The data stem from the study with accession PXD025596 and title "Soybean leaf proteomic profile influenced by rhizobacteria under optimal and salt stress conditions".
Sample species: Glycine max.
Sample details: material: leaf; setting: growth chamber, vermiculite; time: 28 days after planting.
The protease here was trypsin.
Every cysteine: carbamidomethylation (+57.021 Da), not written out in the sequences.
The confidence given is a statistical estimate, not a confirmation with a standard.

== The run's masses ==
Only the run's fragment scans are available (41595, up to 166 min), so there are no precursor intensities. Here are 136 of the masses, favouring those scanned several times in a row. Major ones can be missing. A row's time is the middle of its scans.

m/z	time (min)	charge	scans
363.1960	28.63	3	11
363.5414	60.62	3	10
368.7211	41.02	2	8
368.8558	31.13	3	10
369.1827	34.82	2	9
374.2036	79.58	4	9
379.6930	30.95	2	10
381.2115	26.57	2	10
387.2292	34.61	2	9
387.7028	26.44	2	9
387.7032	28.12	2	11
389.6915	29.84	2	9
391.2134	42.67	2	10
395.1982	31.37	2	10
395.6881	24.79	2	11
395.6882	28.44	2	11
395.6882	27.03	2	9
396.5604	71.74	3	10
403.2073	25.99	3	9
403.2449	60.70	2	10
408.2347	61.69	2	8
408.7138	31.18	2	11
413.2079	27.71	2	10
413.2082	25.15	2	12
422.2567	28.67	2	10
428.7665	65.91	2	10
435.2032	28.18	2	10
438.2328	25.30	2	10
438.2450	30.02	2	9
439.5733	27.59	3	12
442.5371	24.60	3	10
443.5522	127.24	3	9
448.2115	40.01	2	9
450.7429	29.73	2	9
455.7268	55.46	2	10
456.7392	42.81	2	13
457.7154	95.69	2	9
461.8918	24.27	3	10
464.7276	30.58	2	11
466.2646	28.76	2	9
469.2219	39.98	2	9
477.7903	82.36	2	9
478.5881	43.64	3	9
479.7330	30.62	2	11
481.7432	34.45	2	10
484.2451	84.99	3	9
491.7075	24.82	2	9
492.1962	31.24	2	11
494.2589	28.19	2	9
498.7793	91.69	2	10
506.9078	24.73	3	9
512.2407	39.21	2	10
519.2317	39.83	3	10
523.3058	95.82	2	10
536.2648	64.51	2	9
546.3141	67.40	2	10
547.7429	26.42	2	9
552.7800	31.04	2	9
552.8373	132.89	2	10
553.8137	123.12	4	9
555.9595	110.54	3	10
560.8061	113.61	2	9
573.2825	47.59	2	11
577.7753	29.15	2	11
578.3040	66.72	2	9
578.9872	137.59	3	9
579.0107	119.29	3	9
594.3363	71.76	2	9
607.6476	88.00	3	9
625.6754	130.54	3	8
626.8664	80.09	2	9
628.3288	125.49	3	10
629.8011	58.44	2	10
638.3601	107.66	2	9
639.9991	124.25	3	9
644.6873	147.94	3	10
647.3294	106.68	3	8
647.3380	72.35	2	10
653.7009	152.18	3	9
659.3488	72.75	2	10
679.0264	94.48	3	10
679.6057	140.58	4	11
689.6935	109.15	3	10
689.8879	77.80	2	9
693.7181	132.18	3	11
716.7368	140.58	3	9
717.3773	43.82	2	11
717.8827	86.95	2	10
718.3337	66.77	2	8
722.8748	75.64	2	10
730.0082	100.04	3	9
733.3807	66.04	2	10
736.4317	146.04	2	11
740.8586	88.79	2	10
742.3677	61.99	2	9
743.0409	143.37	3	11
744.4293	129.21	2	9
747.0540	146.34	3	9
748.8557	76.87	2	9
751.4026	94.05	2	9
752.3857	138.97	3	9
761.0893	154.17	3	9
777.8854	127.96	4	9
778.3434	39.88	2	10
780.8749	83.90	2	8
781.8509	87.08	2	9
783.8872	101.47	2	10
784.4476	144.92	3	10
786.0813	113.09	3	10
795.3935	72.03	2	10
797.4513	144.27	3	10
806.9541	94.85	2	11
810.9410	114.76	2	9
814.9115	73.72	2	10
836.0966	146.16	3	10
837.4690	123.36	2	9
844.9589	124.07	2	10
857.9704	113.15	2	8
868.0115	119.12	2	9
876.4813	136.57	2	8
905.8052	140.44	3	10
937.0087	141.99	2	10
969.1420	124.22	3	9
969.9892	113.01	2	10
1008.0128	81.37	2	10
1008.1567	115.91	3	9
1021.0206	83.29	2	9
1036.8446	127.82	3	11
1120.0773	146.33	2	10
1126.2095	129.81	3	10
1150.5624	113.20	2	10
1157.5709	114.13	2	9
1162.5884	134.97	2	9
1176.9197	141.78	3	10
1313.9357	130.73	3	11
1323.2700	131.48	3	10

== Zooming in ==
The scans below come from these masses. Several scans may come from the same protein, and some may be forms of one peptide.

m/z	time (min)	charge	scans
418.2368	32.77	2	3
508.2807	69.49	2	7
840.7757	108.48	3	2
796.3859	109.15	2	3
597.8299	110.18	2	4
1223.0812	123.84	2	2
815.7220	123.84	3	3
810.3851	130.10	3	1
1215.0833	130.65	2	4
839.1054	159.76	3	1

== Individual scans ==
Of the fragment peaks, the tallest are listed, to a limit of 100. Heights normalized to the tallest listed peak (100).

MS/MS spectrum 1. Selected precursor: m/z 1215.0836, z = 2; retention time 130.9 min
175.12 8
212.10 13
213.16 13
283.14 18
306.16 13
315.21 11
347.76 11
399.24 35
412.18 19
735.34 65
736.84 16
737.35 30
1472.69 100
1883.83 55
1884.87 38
Proposed peptide: LVWFPNAEPPEWLDGSMIGDR
ID confidence: probable
From: Chlorophyll a-b binding protein, chloroplastic (LOC100794604, I1LMQ5)
Ions assigned:
y13 1472.69
y7 735.34
y17 1883.83
b3 399.24
internal-PNAE 412.18
internal-PNA 283.14
y13++ 736.84
b2 213.16
internal-PN 212.10
y1 175.12

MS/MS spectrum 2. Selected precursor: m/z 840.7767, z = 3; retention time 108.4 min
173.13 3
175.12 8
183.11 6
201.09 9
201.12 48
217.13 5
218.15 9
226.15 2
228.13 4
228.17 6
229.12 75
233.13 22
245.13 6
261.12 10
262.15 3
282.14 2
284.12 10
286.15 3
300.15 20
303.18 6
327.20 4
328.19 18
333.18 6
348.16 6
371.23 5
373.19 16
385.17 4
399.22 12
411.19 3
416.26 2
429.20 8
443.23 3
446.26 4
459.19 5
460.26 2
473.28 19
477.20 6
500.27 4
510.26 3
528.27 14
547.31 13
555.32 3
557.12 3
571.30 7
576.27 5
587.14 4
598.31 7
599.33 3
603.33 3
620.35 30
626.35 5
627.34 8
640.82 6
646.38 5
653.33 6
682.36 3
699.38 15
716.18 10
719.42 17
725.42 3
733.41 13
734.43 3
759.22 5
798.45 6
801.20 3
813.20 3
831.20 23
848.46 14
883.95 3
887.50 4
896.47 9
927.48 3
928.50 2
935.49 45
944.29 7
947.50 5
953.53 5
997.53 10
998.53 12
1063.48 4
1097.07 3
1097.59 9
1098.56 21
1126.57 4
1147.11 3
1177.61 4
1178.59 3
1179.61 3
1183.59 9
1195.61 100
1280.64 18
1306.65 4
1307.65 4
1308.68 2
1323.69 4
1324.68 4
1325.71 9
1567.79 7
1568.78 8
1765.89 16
Proposed peptide: VEVAEVKPTPFQPYSEVFGIQR
ID confidence: confident
From: Chlorophyll a-b binding protein, chloroplastic (LOC100794604, I1LMQ5)
Ions assigned:
y10 1195.61
b2 229.12
a2 201.12
y8 935.49
y5 620.35
internal-PY-CO 233.13
y9 1098.56
internal-EVA 300.15
y4 473.28
b3 328.19
y6 719.42
y15 1765.89
internal-PFQ 373.19
b5 528.27
y7 848.46
b4 399.22
internal-PY 261.12
internal-AE 201.09
b12 1325.71
internal-EVAE 429.20
b6 627.34
y1 175.12
y13 1567.79
y10++ 598.31
internal-PF 245.13
y11-H2O++ 653.33
internal-PYSE 477.20
internal-PYS 348.16
y2 303.18
internal-VK 228.17
b9 953.53
internal-PF-CO 217.13
a4 371.23
y16++ 947.50
internal-PYSEV 576.27
y11-NH3 isotope 1307.65
a5 500.27
internal-KPT 327.20
y11-NH3 1306.65
y10-H2O 1177.61
b11++ 599.33
y19++ 1097.07
y5-NH3 603.33
internal-PTPF 443.23
y2-NH3 286.15
b5-H2O 510.26
y10-NH3 isotope 1179.61
y10-NH3 1178.59
internal-KP 226.15
internal-EVA-H2O 282.14
y3 416.26
b12-NH3 1308.68

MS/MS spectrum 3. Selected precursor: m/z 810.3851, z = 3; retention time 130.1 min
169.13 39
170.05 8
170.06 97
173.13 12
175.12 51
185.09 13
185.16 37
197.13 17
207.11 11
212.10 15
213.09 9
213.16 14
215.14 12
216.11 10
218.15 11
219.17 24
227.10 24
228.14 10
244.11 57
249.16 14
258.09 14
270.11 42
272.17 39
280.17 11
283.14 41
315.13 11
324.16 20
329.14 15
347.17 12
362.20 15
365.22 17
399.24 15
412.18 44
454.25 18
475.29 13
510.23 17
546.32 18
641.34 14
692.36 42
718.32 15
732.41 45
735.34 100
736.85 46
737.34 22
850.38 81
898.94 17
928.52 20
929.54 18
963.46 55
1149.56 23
Same neutral mass as scan 1, in a different charge state. Recurring here: scan 1's b2, b3, y1, y7 and y13++.
Proposed peptide: LVWFPNAEPPEWLDGSMIGDR
ID confidence: probable
From: Chlorophyll a-b binding protein, chloroplastic (LOC100794604, I1LMQ5)
Ions assigned:
y7 735.34
y8 850.38
y9 963.46
y1 175.12
y13++ 736.85
internal-PNAE 412.18
internal-PNA 283.14
a2 185.16
y10 1149.56
internal-EPP 324.16
y7-NH3 718.32
b3 399.24
b2 213.16
y3 347.17
internal-NAE 315.13

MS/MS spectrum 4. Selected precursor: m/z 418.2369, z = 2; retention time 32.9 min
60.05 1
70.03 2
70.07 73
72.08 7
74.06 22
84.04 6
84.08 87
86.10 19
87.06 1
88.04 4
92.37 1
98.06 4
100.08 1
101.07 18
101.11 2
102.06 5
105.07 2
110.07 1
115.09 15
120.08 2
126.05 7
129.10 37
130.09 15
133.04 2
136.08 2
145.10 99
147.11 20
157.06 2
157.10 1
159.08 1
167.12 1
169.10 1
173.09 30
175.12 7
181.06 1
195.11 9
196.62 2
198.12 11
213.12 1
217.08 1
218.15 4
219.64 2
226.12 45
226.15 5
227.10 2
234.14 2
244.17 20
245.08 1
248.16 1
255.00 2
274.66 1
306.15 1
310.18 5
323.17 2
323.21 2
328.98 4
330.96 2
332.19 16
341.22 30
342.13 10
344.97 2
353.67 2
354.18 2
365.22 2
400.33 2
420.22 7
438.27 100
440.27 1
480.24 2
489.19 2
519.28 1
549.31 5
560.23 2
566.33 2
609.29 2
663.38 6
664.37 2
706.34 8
Proposed peptide: TAPQPPPK
ID confidence: confident
From: Chlorophyll a-b binding protein, chloroplastic (LOC100794604, I1LMQ5)
Ions assigned:
y4 438.27
a2 145.10
immonium K-NH3 84.08
immonium P 70.07
internal-PQ 226.12
y1-H2O 129.10
b2 173.09
y3 341.22
a1 74.06
y2 244.17
y1 147.11
immonium Q 101.07
y6++ 332.19
y1-NH3 130.09
internal-PQ-CO 198.12
internal-PP 195.11
internal-PQPP 420.22
y6 663.38
immonium Q-NH3 84.04
y5-NH3 549.31
immonium K 101.11
internal-PQP 323.17
y3-H2O 323.21
y4++ 219.64
y5 566.33
internal-PP-CO 167.12
internal-AP 169.10
Looks chimeric with: KPEDFAK, 2+, precursor 417.72. Ions: y2 218.15, b2 226.15, y3 365.22, y4 480.24, y5 609.29, y6 706.34

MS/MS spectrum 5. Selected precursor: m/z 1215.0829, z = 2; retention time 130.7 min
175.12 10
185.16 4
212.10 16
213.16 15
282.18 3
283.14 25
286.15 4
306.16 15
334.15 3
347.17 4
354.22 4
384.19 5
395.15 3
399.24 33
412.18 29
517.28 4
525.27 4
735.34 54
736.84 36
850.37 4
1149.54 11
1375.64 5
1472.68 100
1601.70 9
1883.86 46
The same precursor as scan 1 and at about the same time. The peaks in common include scan 1's b2, b3, y1, y7, y13, y13++ and y17.
Proposed peptide: LVWFPNAEPPEWLDGSMIGDR
ID confidence: confident
From: Chlorophyll a-b binding protein, chloroplastic (LOC100794604, I1LMQ5)
Ions assigned:
y13 1472.68
y7 735.34
y17 1883.86
y13++ 736.84
b3 399.24
internal-PNAE 412.18
internal-PNA 283.14
internal-PN 212.10
internal-WF-CO 306.16
b2 213.16
y10 1149.54
y1 175.12
y14 1601.70
y12 1375.64
y3 347.17
a2 185.16
y8 850.37
internal-VW 286.15
internal-WF 334.15

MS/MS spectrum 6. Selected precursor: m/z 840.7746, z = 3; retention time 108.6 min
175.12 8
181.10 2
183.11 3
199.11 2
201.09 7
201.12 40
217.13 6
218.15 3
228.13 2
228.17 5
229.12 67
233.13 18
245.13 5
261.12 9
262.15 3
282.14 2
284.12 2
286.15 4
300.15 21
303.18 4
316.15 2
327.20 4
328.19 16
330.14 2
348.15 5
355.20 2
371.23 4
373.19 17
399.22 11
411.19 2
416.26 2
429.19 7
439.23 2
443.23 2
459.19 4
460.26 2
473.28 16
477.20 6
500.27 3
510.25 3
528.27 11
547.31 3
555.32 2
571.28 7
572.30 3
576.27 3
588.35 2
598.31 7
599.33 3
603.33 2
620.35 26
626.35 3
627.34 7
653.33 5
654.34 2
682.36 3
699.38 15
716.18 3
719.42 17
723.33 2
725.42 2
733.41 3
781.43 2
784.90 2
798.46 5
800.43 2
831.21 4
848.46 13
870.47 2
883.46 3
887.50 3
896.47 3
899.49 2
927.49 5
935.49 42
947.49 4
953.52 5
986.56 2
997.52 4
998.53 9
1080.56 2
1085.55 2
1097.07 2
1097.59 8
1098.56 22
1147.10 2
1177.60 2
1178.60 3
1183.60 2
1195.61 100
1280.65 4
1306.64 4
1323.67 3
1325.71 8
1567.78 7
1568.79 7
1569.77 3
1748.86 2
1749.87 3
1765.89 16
The same precursor as scan 2 and at about the same time. Shared peaks include scan 2's y8, y9, y10, y10++, y13, y15, y16++ and y19++.
Proposed peptide: VEVAEVKPTPFQPYSEVFGIQR
ID confidence: confident
From: Chlorophyll a-b binding protein, chloroplastic (LOC100794604, I1LMQ5)
Ions assigned:
y10 1195.61
b2 229.12
y8 935.49
a2 201.12
y5 620.35
y9 1098.56
internal-EVA 300.15
internal-PY-CO 233.13
y6 719.42
internal-PFQ 373.19
y4 473.28
b3 328.19
y15 1765.89
y7 848.46
b5 528.27
b4 399.22
internal-PY 261.12
y1 175.12
b12 1325.71
internal-AE 201.09
b6 627.34
b14-NH3 1568.79
internal-EVAE 429.19
y13 1567.78
y10++ 598.31
internal-PTPFQ 571.28
internal-PYSE 477.20
internal-PF-CO 217.13
b9 953.52
internal-VK 228.17
internal-PYS 348.15
internal-PF 245.13
y11-H2O++ 653.33
y2-NH3 286.15
y2 303.18
y16++ 947.49
y11-NH3 1306.64
a4 371.23
internal-KPT 327.20
internal-PYSEV 576.27
b5-H2O 510.25
y10-H2O isotope 1178.60
a5 500.27
y11 1323.67
y15-NH3 isotope 1749.87
b11++ 599.33
y15-NH3 1748.86
internal-PT 199.11
y10-H2O 1177.60
internal-PYS-H2O 330.14
internal-PTPF 443.23
y5-NH3 603.33
internal-EVA-H2O 282.14
b14-NH3++ 784.90
y3 416.26
internal-PYSEVF 723.33
y19++ 1097.07
internal-SEV 316.15
internal-PT-H2O 181.10

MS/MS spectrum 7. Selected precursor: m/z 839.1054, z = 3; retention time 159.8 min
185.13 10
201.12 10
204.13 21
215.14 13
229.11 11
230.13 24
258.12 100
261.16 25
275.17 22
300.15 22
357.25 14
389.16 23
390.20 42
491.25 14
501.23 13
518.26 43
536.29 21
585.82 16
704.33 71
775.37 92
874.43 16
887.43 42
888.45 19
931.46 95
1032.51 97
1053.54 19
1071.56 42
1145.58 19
Proposed peptide: WAMLGSLGALAVEALTGVAWQDAGK
ID confidence: confident
From: Chlorophyll a-b binding protein, chloroplastic (LOC100794604, I1LMQ5)
Ions assigned:
b2 258.12
y10 1032.51
y9 931.46
y7 775.37
y6 704.33
y5 518.26
b9 887.43
b11 1071.56
y4 390.20
a2 230.13
b3 389.16
y3 275.17
internal-AVE 300.15
y2 204.13
b11-H2O 1053.54
y11 1145.58
y8 874.43
y5-NH3 501.23
internal-LT 215.14
internal-VE 229.11
internal-AL 185.13
internal-SL 201.12

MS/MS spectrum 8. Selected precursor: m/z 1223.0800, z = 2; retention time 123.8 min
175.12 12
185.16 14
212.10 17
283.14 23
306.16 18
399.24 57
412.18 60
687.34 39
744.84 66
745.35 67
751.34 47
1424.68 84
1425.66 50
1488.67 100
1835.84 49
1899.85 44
Compared with scan 1, the neutral mass is about 15.99 Da heavier. The peaks in common include that scan's b3 and y1. Moved by the same mass, divided by the ion's charge: that scan's y7 to 751.34, y13 to 1488.67, y13++ to 744.84, y17 to 1899.85.
Proposed peptide: LVWFPNAEPPEWLDGSM[+15.9949]IGDR
ID confidence: probable
From: Chlorophyll a-b binding protein, chloroplastic (LOC100794604, I1LMQ5)
Ions assigned:
y13 1488.67
y13-CH4SO 1424.68
y13++ isotope 745.35
y13++ 744.84
internal-PNAE 412.18
b3 399.24
y17-CH4SO 1835.84
y7 751.34
y17 1899.85
y7-CH4SO 687.34
internal-PNA 283.14
internal-PN 212.10
a2 185.16
y1 175.12

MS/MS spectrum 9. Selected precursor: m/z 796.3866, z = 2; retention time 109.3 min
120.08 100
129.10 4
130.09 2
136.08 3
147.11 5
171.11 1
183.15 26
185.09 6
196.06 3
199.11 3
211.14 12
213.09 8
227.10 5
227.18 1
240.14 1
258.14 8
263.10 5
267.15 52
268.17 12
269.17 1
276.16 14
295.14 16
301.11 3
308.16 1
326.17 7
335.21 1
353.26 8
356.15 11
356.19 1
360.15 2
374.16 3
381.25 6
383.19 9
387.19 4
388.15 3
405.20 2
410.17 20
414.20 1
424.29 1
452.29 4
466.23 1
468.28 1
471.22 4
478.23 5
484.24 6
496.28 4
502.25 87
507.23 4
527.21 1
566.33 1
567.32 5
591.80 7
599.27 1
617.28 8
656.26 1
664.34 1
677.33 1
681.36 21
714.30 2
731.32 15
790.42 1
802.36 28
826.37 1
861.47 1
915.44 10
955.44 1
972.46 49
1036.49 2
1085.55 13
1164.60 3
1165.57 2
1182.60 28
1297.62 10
Proposed peptide: FFDPLGLANDPEEK
ID confidence: confident
From: Chlorophyll a-b binding protein, chloroplastic (LOC100794604, I1LMQ5)
Ions assigned:
immonium F 120.08
y4 502.25
a2 267.15
y9 972.46
y7 802.36
y11 1182.60
internal-PL-CO 183.15
b3 410.17
b2 295.14
y6 731.32
y2 276.16
y10 1085.55
internal-PL 211.14
internal-PEE 356.15
y12 1297.62
y8 915.44
internal-DPLG 383.19
internal-DP 213.09
y2-H2O 258.14
y5 617.28
y11++ 591.80
internal-DPL 326.17
y4-H2O 484.24
internal-DP-CO 185.09
internal-PLGL 381.25
internal-PE 227.10
internal-FD 263.10
y1 147.11
internal-PLGLA 452.29
y1-H2O 129.10
b4 507.23
y3-H2O 387.19
internal-AND 301.11
internal-PE-CO 199.11
y11-H2O 1164.60
internal-FDP 360.15
y6-NH3 714.30
y11-NH3 1165.57
y3 405.20
y1-NH3 130.09
internal-PLGLAN 566.33
y9-NH3 955.44
b6 677.33
y5-H2O 599.27
internal-LAND 414.20
internal-LG 171.11

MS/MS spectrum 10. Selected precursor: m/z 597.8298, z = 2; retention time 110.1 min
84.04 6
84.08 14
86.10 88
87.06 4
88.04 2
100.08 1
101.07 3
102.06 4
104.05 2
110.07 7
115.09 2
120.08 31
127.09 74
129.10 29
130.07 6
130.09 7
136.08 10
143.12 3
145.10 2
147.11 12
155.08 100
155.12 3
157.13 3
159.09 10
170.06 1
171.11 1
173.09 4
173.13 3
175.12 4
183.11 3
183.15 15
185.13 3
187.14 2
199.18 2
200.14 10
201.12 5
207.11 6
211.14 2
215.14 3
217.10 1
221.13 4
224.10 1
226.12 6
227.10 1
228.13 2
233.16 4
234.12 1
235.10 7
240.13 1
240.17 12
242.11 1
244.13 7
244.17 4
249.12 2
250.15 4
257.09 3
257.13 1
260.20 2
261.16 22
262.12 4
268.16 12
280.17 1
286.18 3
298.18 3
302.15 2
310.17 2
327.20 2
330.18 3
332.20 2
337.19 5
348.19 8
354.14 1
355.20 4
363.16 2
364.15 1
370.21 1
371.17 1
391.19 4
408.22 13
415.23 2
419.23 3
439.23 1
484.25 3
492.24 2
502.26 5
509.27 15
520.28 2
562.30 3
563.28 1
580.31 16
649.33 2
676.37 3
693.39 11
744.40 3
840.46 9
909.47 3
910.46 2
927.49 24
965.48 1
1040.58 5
Proposed peptide: GPISFLATFNK
ID confidence: confident
From: Chlorophyll a-b binding protein, chloroplastic (LOC100794604, I1LMQ5)
Ions assigned:
b2 155.08
immonium L/I 86.10
a2 127.09
immonium F 120.08
y1-H2O 129.10
y8 927.49
y2 261.16
y5 580.31
y4 509.27
internal-PI-CO 183.15
immonium K-NH3 84.08
y3 408.22
a3 240.17
b3 268.16
y1 147.11
y6 693.39
y7 840.46
internal-ISF 348.19
y1-NH3 130.09
y2-NH3 244.13
y9 1040.58
b5 502.26
internal-IS 201.12
b4-H2O 337.19
internal-AT 173.09
b3-H2O 250.15
b4 355.20
immonium N 87.06
internal-FN 262.12
internal-TF-CO 221.13
y3-NH3 391.19
internal-PIS 298.18
internal-ISF-H2O 330.18
internal-LAT 286.18
internal-SFLA 419.23
b5-H2O 484.25
internal-IS-H2O 183.11
y5-H2O 562.30
internal-LA 185.13
y6-NH3 676.37
internal-IS-CO 173.13
internal-LA-CO 157.13
internal-AT-CO 145.10
internal-TF 249.12
internal-PI 211.14
a4 327.20
y8-NH3 910.46
internal-TFN 363.16
internal-FLA 332.20
y4-NH3 492.24
internal-FN-CO 234.12
y5-NH3 563.28
internal-PIS-H2O 280.17

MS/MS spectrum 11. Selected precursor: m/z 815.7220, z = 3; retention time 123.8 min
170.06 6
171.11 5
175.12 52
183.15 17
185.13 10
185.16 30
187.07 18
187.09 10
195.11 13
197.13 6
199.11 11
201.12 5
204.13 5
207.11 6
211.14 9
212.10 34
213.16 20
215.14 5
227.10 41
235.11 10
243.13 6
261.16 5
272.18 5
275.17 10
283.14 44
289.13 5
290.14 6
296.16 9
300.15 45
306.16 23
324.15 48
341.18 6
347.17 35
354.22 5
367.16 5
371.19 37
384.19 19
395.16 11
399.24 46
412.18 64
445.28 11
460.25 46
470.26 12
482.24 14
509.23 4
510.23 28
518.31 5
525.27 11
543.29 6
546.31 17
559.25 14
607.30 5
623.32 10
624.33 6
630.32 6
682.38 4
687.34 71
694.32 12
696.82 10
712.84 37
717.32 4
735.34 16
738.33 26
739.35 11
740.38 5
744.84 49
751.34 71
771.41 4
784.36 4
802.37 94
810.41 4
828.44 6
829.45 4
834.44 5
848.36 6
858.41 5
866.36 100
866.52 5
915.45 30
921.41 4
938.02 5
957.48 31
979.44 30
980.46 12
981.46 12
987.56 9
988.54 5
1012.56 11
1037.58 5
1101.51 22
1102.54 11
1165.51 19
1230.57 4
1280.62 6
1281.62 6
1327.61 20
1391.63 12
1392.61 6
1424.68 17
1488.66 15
The same neutral mass as scan 8, in a different charge state and at about the same time. Recurring here: scan 8's b3, y1, y7, y13 and y13++.
Proposed peptide: LVWFPNAEPPEWLDGSM[+15.9949]IGDR
ID confidence: confident
From: Chlorophyll a-b binding protein, chloroplastic (LOC100794604, I1LMQ5)
Ions assigned:
y8 866.36
y8-CH4SO 802.37
y7 751.34
y7-CH4SO 687.34
internal-PNAE 412.18
y1 175.12
y13++ 744.84
internal-EPP 324.15
y4 460.25
b3 399.24
internal-PNA 283.14
y13-CH4SO++ 712.84
y3 347.17
b8 957.48
y9 979.44
a2 185.16
y9-CH4SO 915.45
internal-PPEW 510.23
b2 213.16
y13-CH4SO 1424.68
b4 546.31
y13 1488.66
y12 1391.63
y6 694.32
internal-PPEWL 623.32
y2 290.14
y6-CH4SO 630.32
b7 828.44
b11 isotope 1281.62
y8-H2O 848.36
b11 1280.62
a4 518.31
b6-NH3 740.38
y7-H2O++ 367.16
internal-PNAEP 509.23
y11-CH4SO 1230.57

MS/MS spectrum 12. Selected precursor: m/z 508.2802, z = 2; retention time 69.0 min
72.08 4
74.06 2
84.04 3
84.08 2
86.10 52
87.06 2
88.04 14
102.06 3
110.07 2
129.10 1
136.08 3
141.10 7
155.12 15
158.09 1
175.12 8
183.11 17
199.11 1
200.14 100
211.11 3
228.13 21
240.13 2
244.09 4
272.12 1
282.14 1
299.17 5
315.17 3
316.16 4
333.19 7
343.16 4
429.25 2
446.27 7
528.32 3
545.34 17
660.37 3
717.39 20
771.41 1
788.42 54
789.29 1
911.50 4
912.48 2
Proposed peptide: NIAGDVIGTR
ID confidence: confident
From: Chlorophyll a-b binding protein, chloroplastic (LOC100794604, I1LMQ5)
Ions assigned:
a2 200.14
y8 788.42
immonium L/I 86.10
b2 228.13
y7 717.39
y5 545.34
immonium D 88.04
y1 175.12
y4 446.27
y3 333.19
b3 299.17
immonium V 72.08
internal-AGDV 343.16
internal-AGD 244.09
y3-NH3 316.16
b2-NH3 211.11
y6 660.37
y4-NH3 429.25
a1 87.06
immonium T 74.06
y1-NH3 158.09
internal-GDV 272.12
b3-NH3 282.14
y8-NH3 771.41

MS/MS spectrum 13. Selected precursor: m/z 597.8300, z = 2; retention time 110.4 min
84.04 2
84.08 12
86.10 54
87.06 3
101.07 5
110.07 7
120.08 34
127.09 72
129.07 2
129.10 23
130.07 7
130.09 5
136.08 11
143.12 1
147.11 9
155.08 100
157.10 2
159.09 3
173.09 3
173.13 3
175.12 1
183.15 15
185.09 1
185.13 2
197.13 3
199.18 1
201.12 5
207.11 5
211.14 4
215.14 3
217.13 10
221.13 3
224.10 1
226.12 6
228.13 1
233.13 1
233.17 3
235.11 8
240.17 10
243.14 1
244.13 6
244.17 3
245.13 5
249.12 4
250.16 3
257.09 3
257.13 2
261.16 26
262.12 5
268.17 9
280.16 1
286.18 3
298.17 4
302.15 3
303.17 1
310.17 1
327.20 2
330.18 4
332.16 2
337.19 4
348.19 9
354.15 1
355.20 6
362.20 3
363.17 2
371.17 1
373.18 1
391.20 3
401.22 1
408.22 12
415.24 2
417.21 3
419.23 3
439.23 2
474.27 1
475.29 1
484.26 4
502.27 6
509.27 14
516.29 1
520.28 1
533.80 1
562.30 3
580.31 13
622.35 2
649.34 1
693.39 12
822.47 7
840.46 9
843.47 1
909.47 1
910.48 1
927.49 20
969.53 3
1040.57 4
Same precursor as scan 10 and at about the same time. Shared peaks include scan 10's y2, y3, y4, y5, y6, y7, y8 and y9.
Proposed peptide: GPISFLATFNK
ID confidence: confident
From: Chlorophyll a-b binding protein, chloroplastic (LOC100794604, I1LMQ5)
Ions assigned:
b2 155.08
a2 127.09
immonium L/I 86.10
immonium F 120.08
y2 261.16
y1-H2O 129.10
y8 927.49
internal-PI-CO 183.15
y4 509.27
y5 580.31
y3 408.22
y6 693.39
immonium K-NH3 84.08
a3 240.17
y1 147.11
b3 268.17
internal-ISF 348.19
y7 840.46
internal-SF 235.11
y2-NH3 244.13
b5 502.27
b4 355.20
y1-NH3 130.09
internal-SF-CO 207.11
internal-IS 201.12
internal-FN 262.12
y9 1040.57
internal-PI 211.14
internal-PIS 298.17
b4-H2O 337.19
b5-H2O 484.26
internal-ISF-H2O 330.18
internal-TF 249.12
internal-LAT 286.18
internal-SFLA 419.23
b3-H2O 250.16
immonium N 87.06
internal-AT 173.09
y5-H2O 562.30
internal-TF-CO 221.13
internal-IS-CO 173.13
y3-NH3 391.20
internal-LA 185.13
internal-TFN 363.17
a4 327.20
y2-H2O 243.14
internal-PIS-H2O 280.16
a5 474.27

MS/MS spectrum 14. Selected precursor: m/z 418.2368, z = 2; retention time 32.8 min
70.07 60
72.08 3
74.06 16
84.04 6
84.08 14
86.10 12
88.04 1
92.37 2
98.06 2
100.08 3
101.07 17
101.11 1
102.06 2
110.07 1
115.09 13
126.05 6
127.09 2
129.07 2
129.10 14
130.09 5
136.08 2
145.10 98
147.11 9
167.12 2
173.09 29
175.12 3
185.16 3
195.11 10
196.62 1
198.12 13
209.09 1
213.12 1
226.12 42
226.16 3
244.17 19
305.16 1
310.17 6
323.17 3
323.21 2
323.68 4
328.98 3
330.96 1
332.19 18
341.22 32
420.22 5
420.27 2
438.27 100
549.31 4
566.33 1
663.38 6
Same precursor as scan 4 and at about the same time. Shared peaks include that scan's b2, y1, y2, y3, y4, y5, y6 and y6++.
Proposed peptide: TAPQPPPK
ID confidence: confident
From: Chlorophyll a-b binding protein, chloroplastic (LOC100794604, I1LMQ5)
Ions assigned:
y4 438.27
a2 145.10
immonium P 70.07
internal-PQ 226.12
y3 341.22
b2 173.09
y2 244.17
y6++ 332.19
immonium Q 101.07
a1 74.06
immonium K-NH3 84.08
y1-H2O 129.10
internal-PQ-CO 198.12
internal-PP 195.11
y1 147.11
y6 663.38
immonium Q-NH3 84.04
y1-NH3 130.09
y5-NH3 549.31
y6-NH3++ 323.68
internal-PQP 323.17
y2-H2O 226.16
internal-PP-CO 167.12
y3-H2O 323.21
y5 566.33
immonium K 101.11

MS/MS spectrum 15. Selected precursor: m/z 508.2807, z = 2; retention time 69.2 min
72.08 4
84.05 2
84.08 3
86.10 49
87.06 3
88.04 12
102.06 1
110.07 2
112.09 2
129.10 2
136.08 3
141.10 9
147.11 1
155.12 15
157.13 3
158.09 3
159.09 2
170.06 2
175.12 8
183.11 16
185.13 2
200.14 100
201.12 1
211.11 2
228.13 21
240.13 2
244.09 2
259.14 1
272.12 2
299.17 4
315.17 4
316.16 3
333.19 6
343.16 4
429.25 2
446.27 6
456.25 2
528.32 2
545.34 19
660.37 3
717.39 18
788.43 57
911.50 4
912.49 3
Same precursor as scan 12 and at about the same time. Recurring here: scan 12's b3, y1, y3, y4, y5, y6, y7 and y8.
Proposed peptide: NIAGDVIGTR
ID confidence: confident
From: Chlorophyll a-b binding protein, chloroplastic (LOC100794604, I1LMQ5)
Ions assigned:
a2 200.14
y8 788.43
immonium L/I 86.10
b2 228.13
y5 545.34
y7 717.39
immonium D 88.04
y1 175.12
y3 333.19
y4 446.27
immonium V 72.08
internal-AGDV 343.16
b3 299.17
y3-NH3 316.16
a1 87.06
y6 660.37
internal-IA-CO 157.13
y1-NH3 158.09
internal-AGD 244.09
internal-IA 185.13
y4-NH3 429.25
internal-GDV 272.12
b2-NH3 211.11
immonium R-NH3 112.09
y2-NH3 259.14

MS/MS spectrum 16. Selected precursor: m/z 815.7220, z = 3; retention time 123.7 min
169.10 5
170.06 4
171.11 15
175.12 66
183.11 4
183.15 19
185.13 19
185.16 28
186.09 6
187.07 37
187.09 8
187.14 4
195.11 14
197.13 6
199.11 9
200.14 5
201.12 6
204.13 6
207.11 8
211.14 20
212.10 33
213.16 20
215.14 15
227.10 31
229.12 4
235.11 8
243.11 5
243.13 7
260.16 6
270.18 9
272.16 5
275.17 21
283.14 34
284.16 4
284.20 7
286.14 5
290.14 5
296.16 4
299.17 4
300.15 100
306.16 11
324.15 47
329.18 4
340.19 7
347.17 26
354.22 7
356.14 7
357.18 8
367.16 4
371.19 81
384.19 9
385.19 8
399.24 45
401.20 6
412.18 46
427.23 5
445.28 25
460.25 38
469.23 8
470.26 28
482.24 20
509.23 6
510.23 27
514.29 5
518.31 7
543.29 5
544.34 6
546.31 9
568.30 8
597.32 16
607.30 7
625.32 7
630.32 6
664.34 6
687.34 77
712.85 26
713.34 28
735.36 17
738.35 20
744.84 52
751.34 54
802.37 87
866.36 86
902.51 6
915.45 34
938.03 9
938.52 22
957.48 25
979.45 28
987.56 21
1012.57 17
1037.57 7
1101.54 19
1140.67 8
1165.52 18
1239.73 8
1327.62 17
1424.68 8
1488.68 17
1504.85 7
Same precursor as scan 11 and at about the same time. Recurring here: that scan's y2, y3, y4, y7, y8, y9, y13 and y13++.
Proposed peptide: LVWFPNAEPPEWLDGSM[+15.9949]IGDR
ID confidence: confident
From: Chlorophyll a-b binding protein, chloroplastic (LOC100794604, I1LMQ5)
Ions assigned:
y8-CH4SO 802.37
y8 866.36
y7-CH4SO 687.34
y1 175.12
y7 751.34
y13++ 744.84
internal-EPP 324.15
internal-PNAE 412.18
b3 399.24
y4 460.25
internal-PNA 283.14
y9-CH4SO 915.45
y13-CH4SO++ isotope 713.34
y9 979.45
a2 185.16
internal-PPEW 510.23
y3 347.17
y13-CH4SO++ 712.85
b8 957.48
b2 213.16
y10 1165.52
y12-CH4SO 1327.62
y13 1488.68
b4 546.31
y13-CH4SO 1424.68
a4 518.31
y6-CH4SO 630.32
internal-PNAEP 509.23
internal-LDG 286.14
y2 290.14
y5-CH4SO 543.29

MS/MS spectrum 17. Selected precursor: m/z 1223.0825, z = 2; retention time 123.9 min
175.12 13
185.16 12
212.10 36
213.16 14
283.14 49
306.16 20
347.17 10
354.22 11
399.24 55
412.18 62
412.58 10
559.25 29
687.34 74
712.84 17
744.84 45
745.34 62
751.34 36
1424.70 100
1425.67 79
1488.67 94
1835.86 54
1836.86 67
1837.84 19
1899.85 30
The same precursor as scan 8 and at about the same time. Shared peaks include scan 8's b3, y1, y7, y13, y13++ and y17.
Proposed peptide: LVWFPNAEPPEWLDGSM[+15.9949]IGDR
ID confidence: probable
From: Chlorophyll a-b binding protein, chloroplastic (LOC100794604, I1LMQ5)
Ions assigned:
y13 1488.67
y7-CH4SO 687.34
internal-PNAE 412.18
y13++ isotope 745.34
b3 399.24
internal-PNA 283.14
y13++ 744.84
y7 751.34
y17 1899.85
y13-CH4SO++ 712.84
b2 213.16
y1 175.12
a2 185.16
y3 347.17

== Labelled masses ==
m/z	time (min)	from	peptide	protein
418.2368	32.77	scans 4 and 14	TAPQPPPK	Chlorophyll a-b binding protein, chloroplastic (I1LMQ5)
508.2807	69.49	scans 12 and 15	NIAGDVIGTR	Chlorophyll a-b binding protein, chloroplastic (I1LMQ5)
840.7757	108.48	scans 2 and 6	VEVAEVKPTPFQPYSEVFGIQR	Chlorophyll a-b binding protein, chloroplastic (I1LMQ5)
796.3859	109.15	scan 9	FFDPLGLANDPEEK	Chlorophyll a-b binding protein, chloroplastic (I1LMQ5)
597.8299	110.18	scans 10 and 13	GPISFLATFNK	Chlorophyll a-b binding protein, chloroplastic (I1LMQ5)
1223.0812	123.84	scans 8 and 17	LVWFPNAEPPEWLDGSM[+15.9949]IGDR	Chlorophyll a-b binding protein, chloroplastic (I1LMQ5)
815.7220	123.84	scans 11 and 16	LVWFPNAEPPEWLDGSM[+15.9949]IGDR	Chlorophyll a-b binding protein, chloroplastic (I1LMQ5)
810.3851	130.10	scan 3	LVWFPNAEPPEWLDGSMIGDR	Chlorophyll a-b binding protein, chloroplastic (I1LMQ5)
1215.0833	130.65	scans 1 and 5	LVWFPNAEPPEWLDGSMIGDR	Chlorophyll a-b binding protein, chloroplastic (I1LMQ5)
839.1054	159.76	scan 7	WAMLGSLGALAVEALTGVAWQDAGK	Chlorophyll a-b binding protein, chloroplastic (I1LMQ5)

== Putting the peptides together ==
- Scans 1, 2, 3, 4, 5, 6, 7, 8, 9, 10, 11, 12, 13, 14, 15, 16 and 17: 7 peptides of Chlorophyll a-b binding protein, chloroplastic (LOC100794604, I1LMQ5). These scans cover residues 42-49, 62-82, 110-141, 152-176, 228-241 and 272-282 of its 282 residues.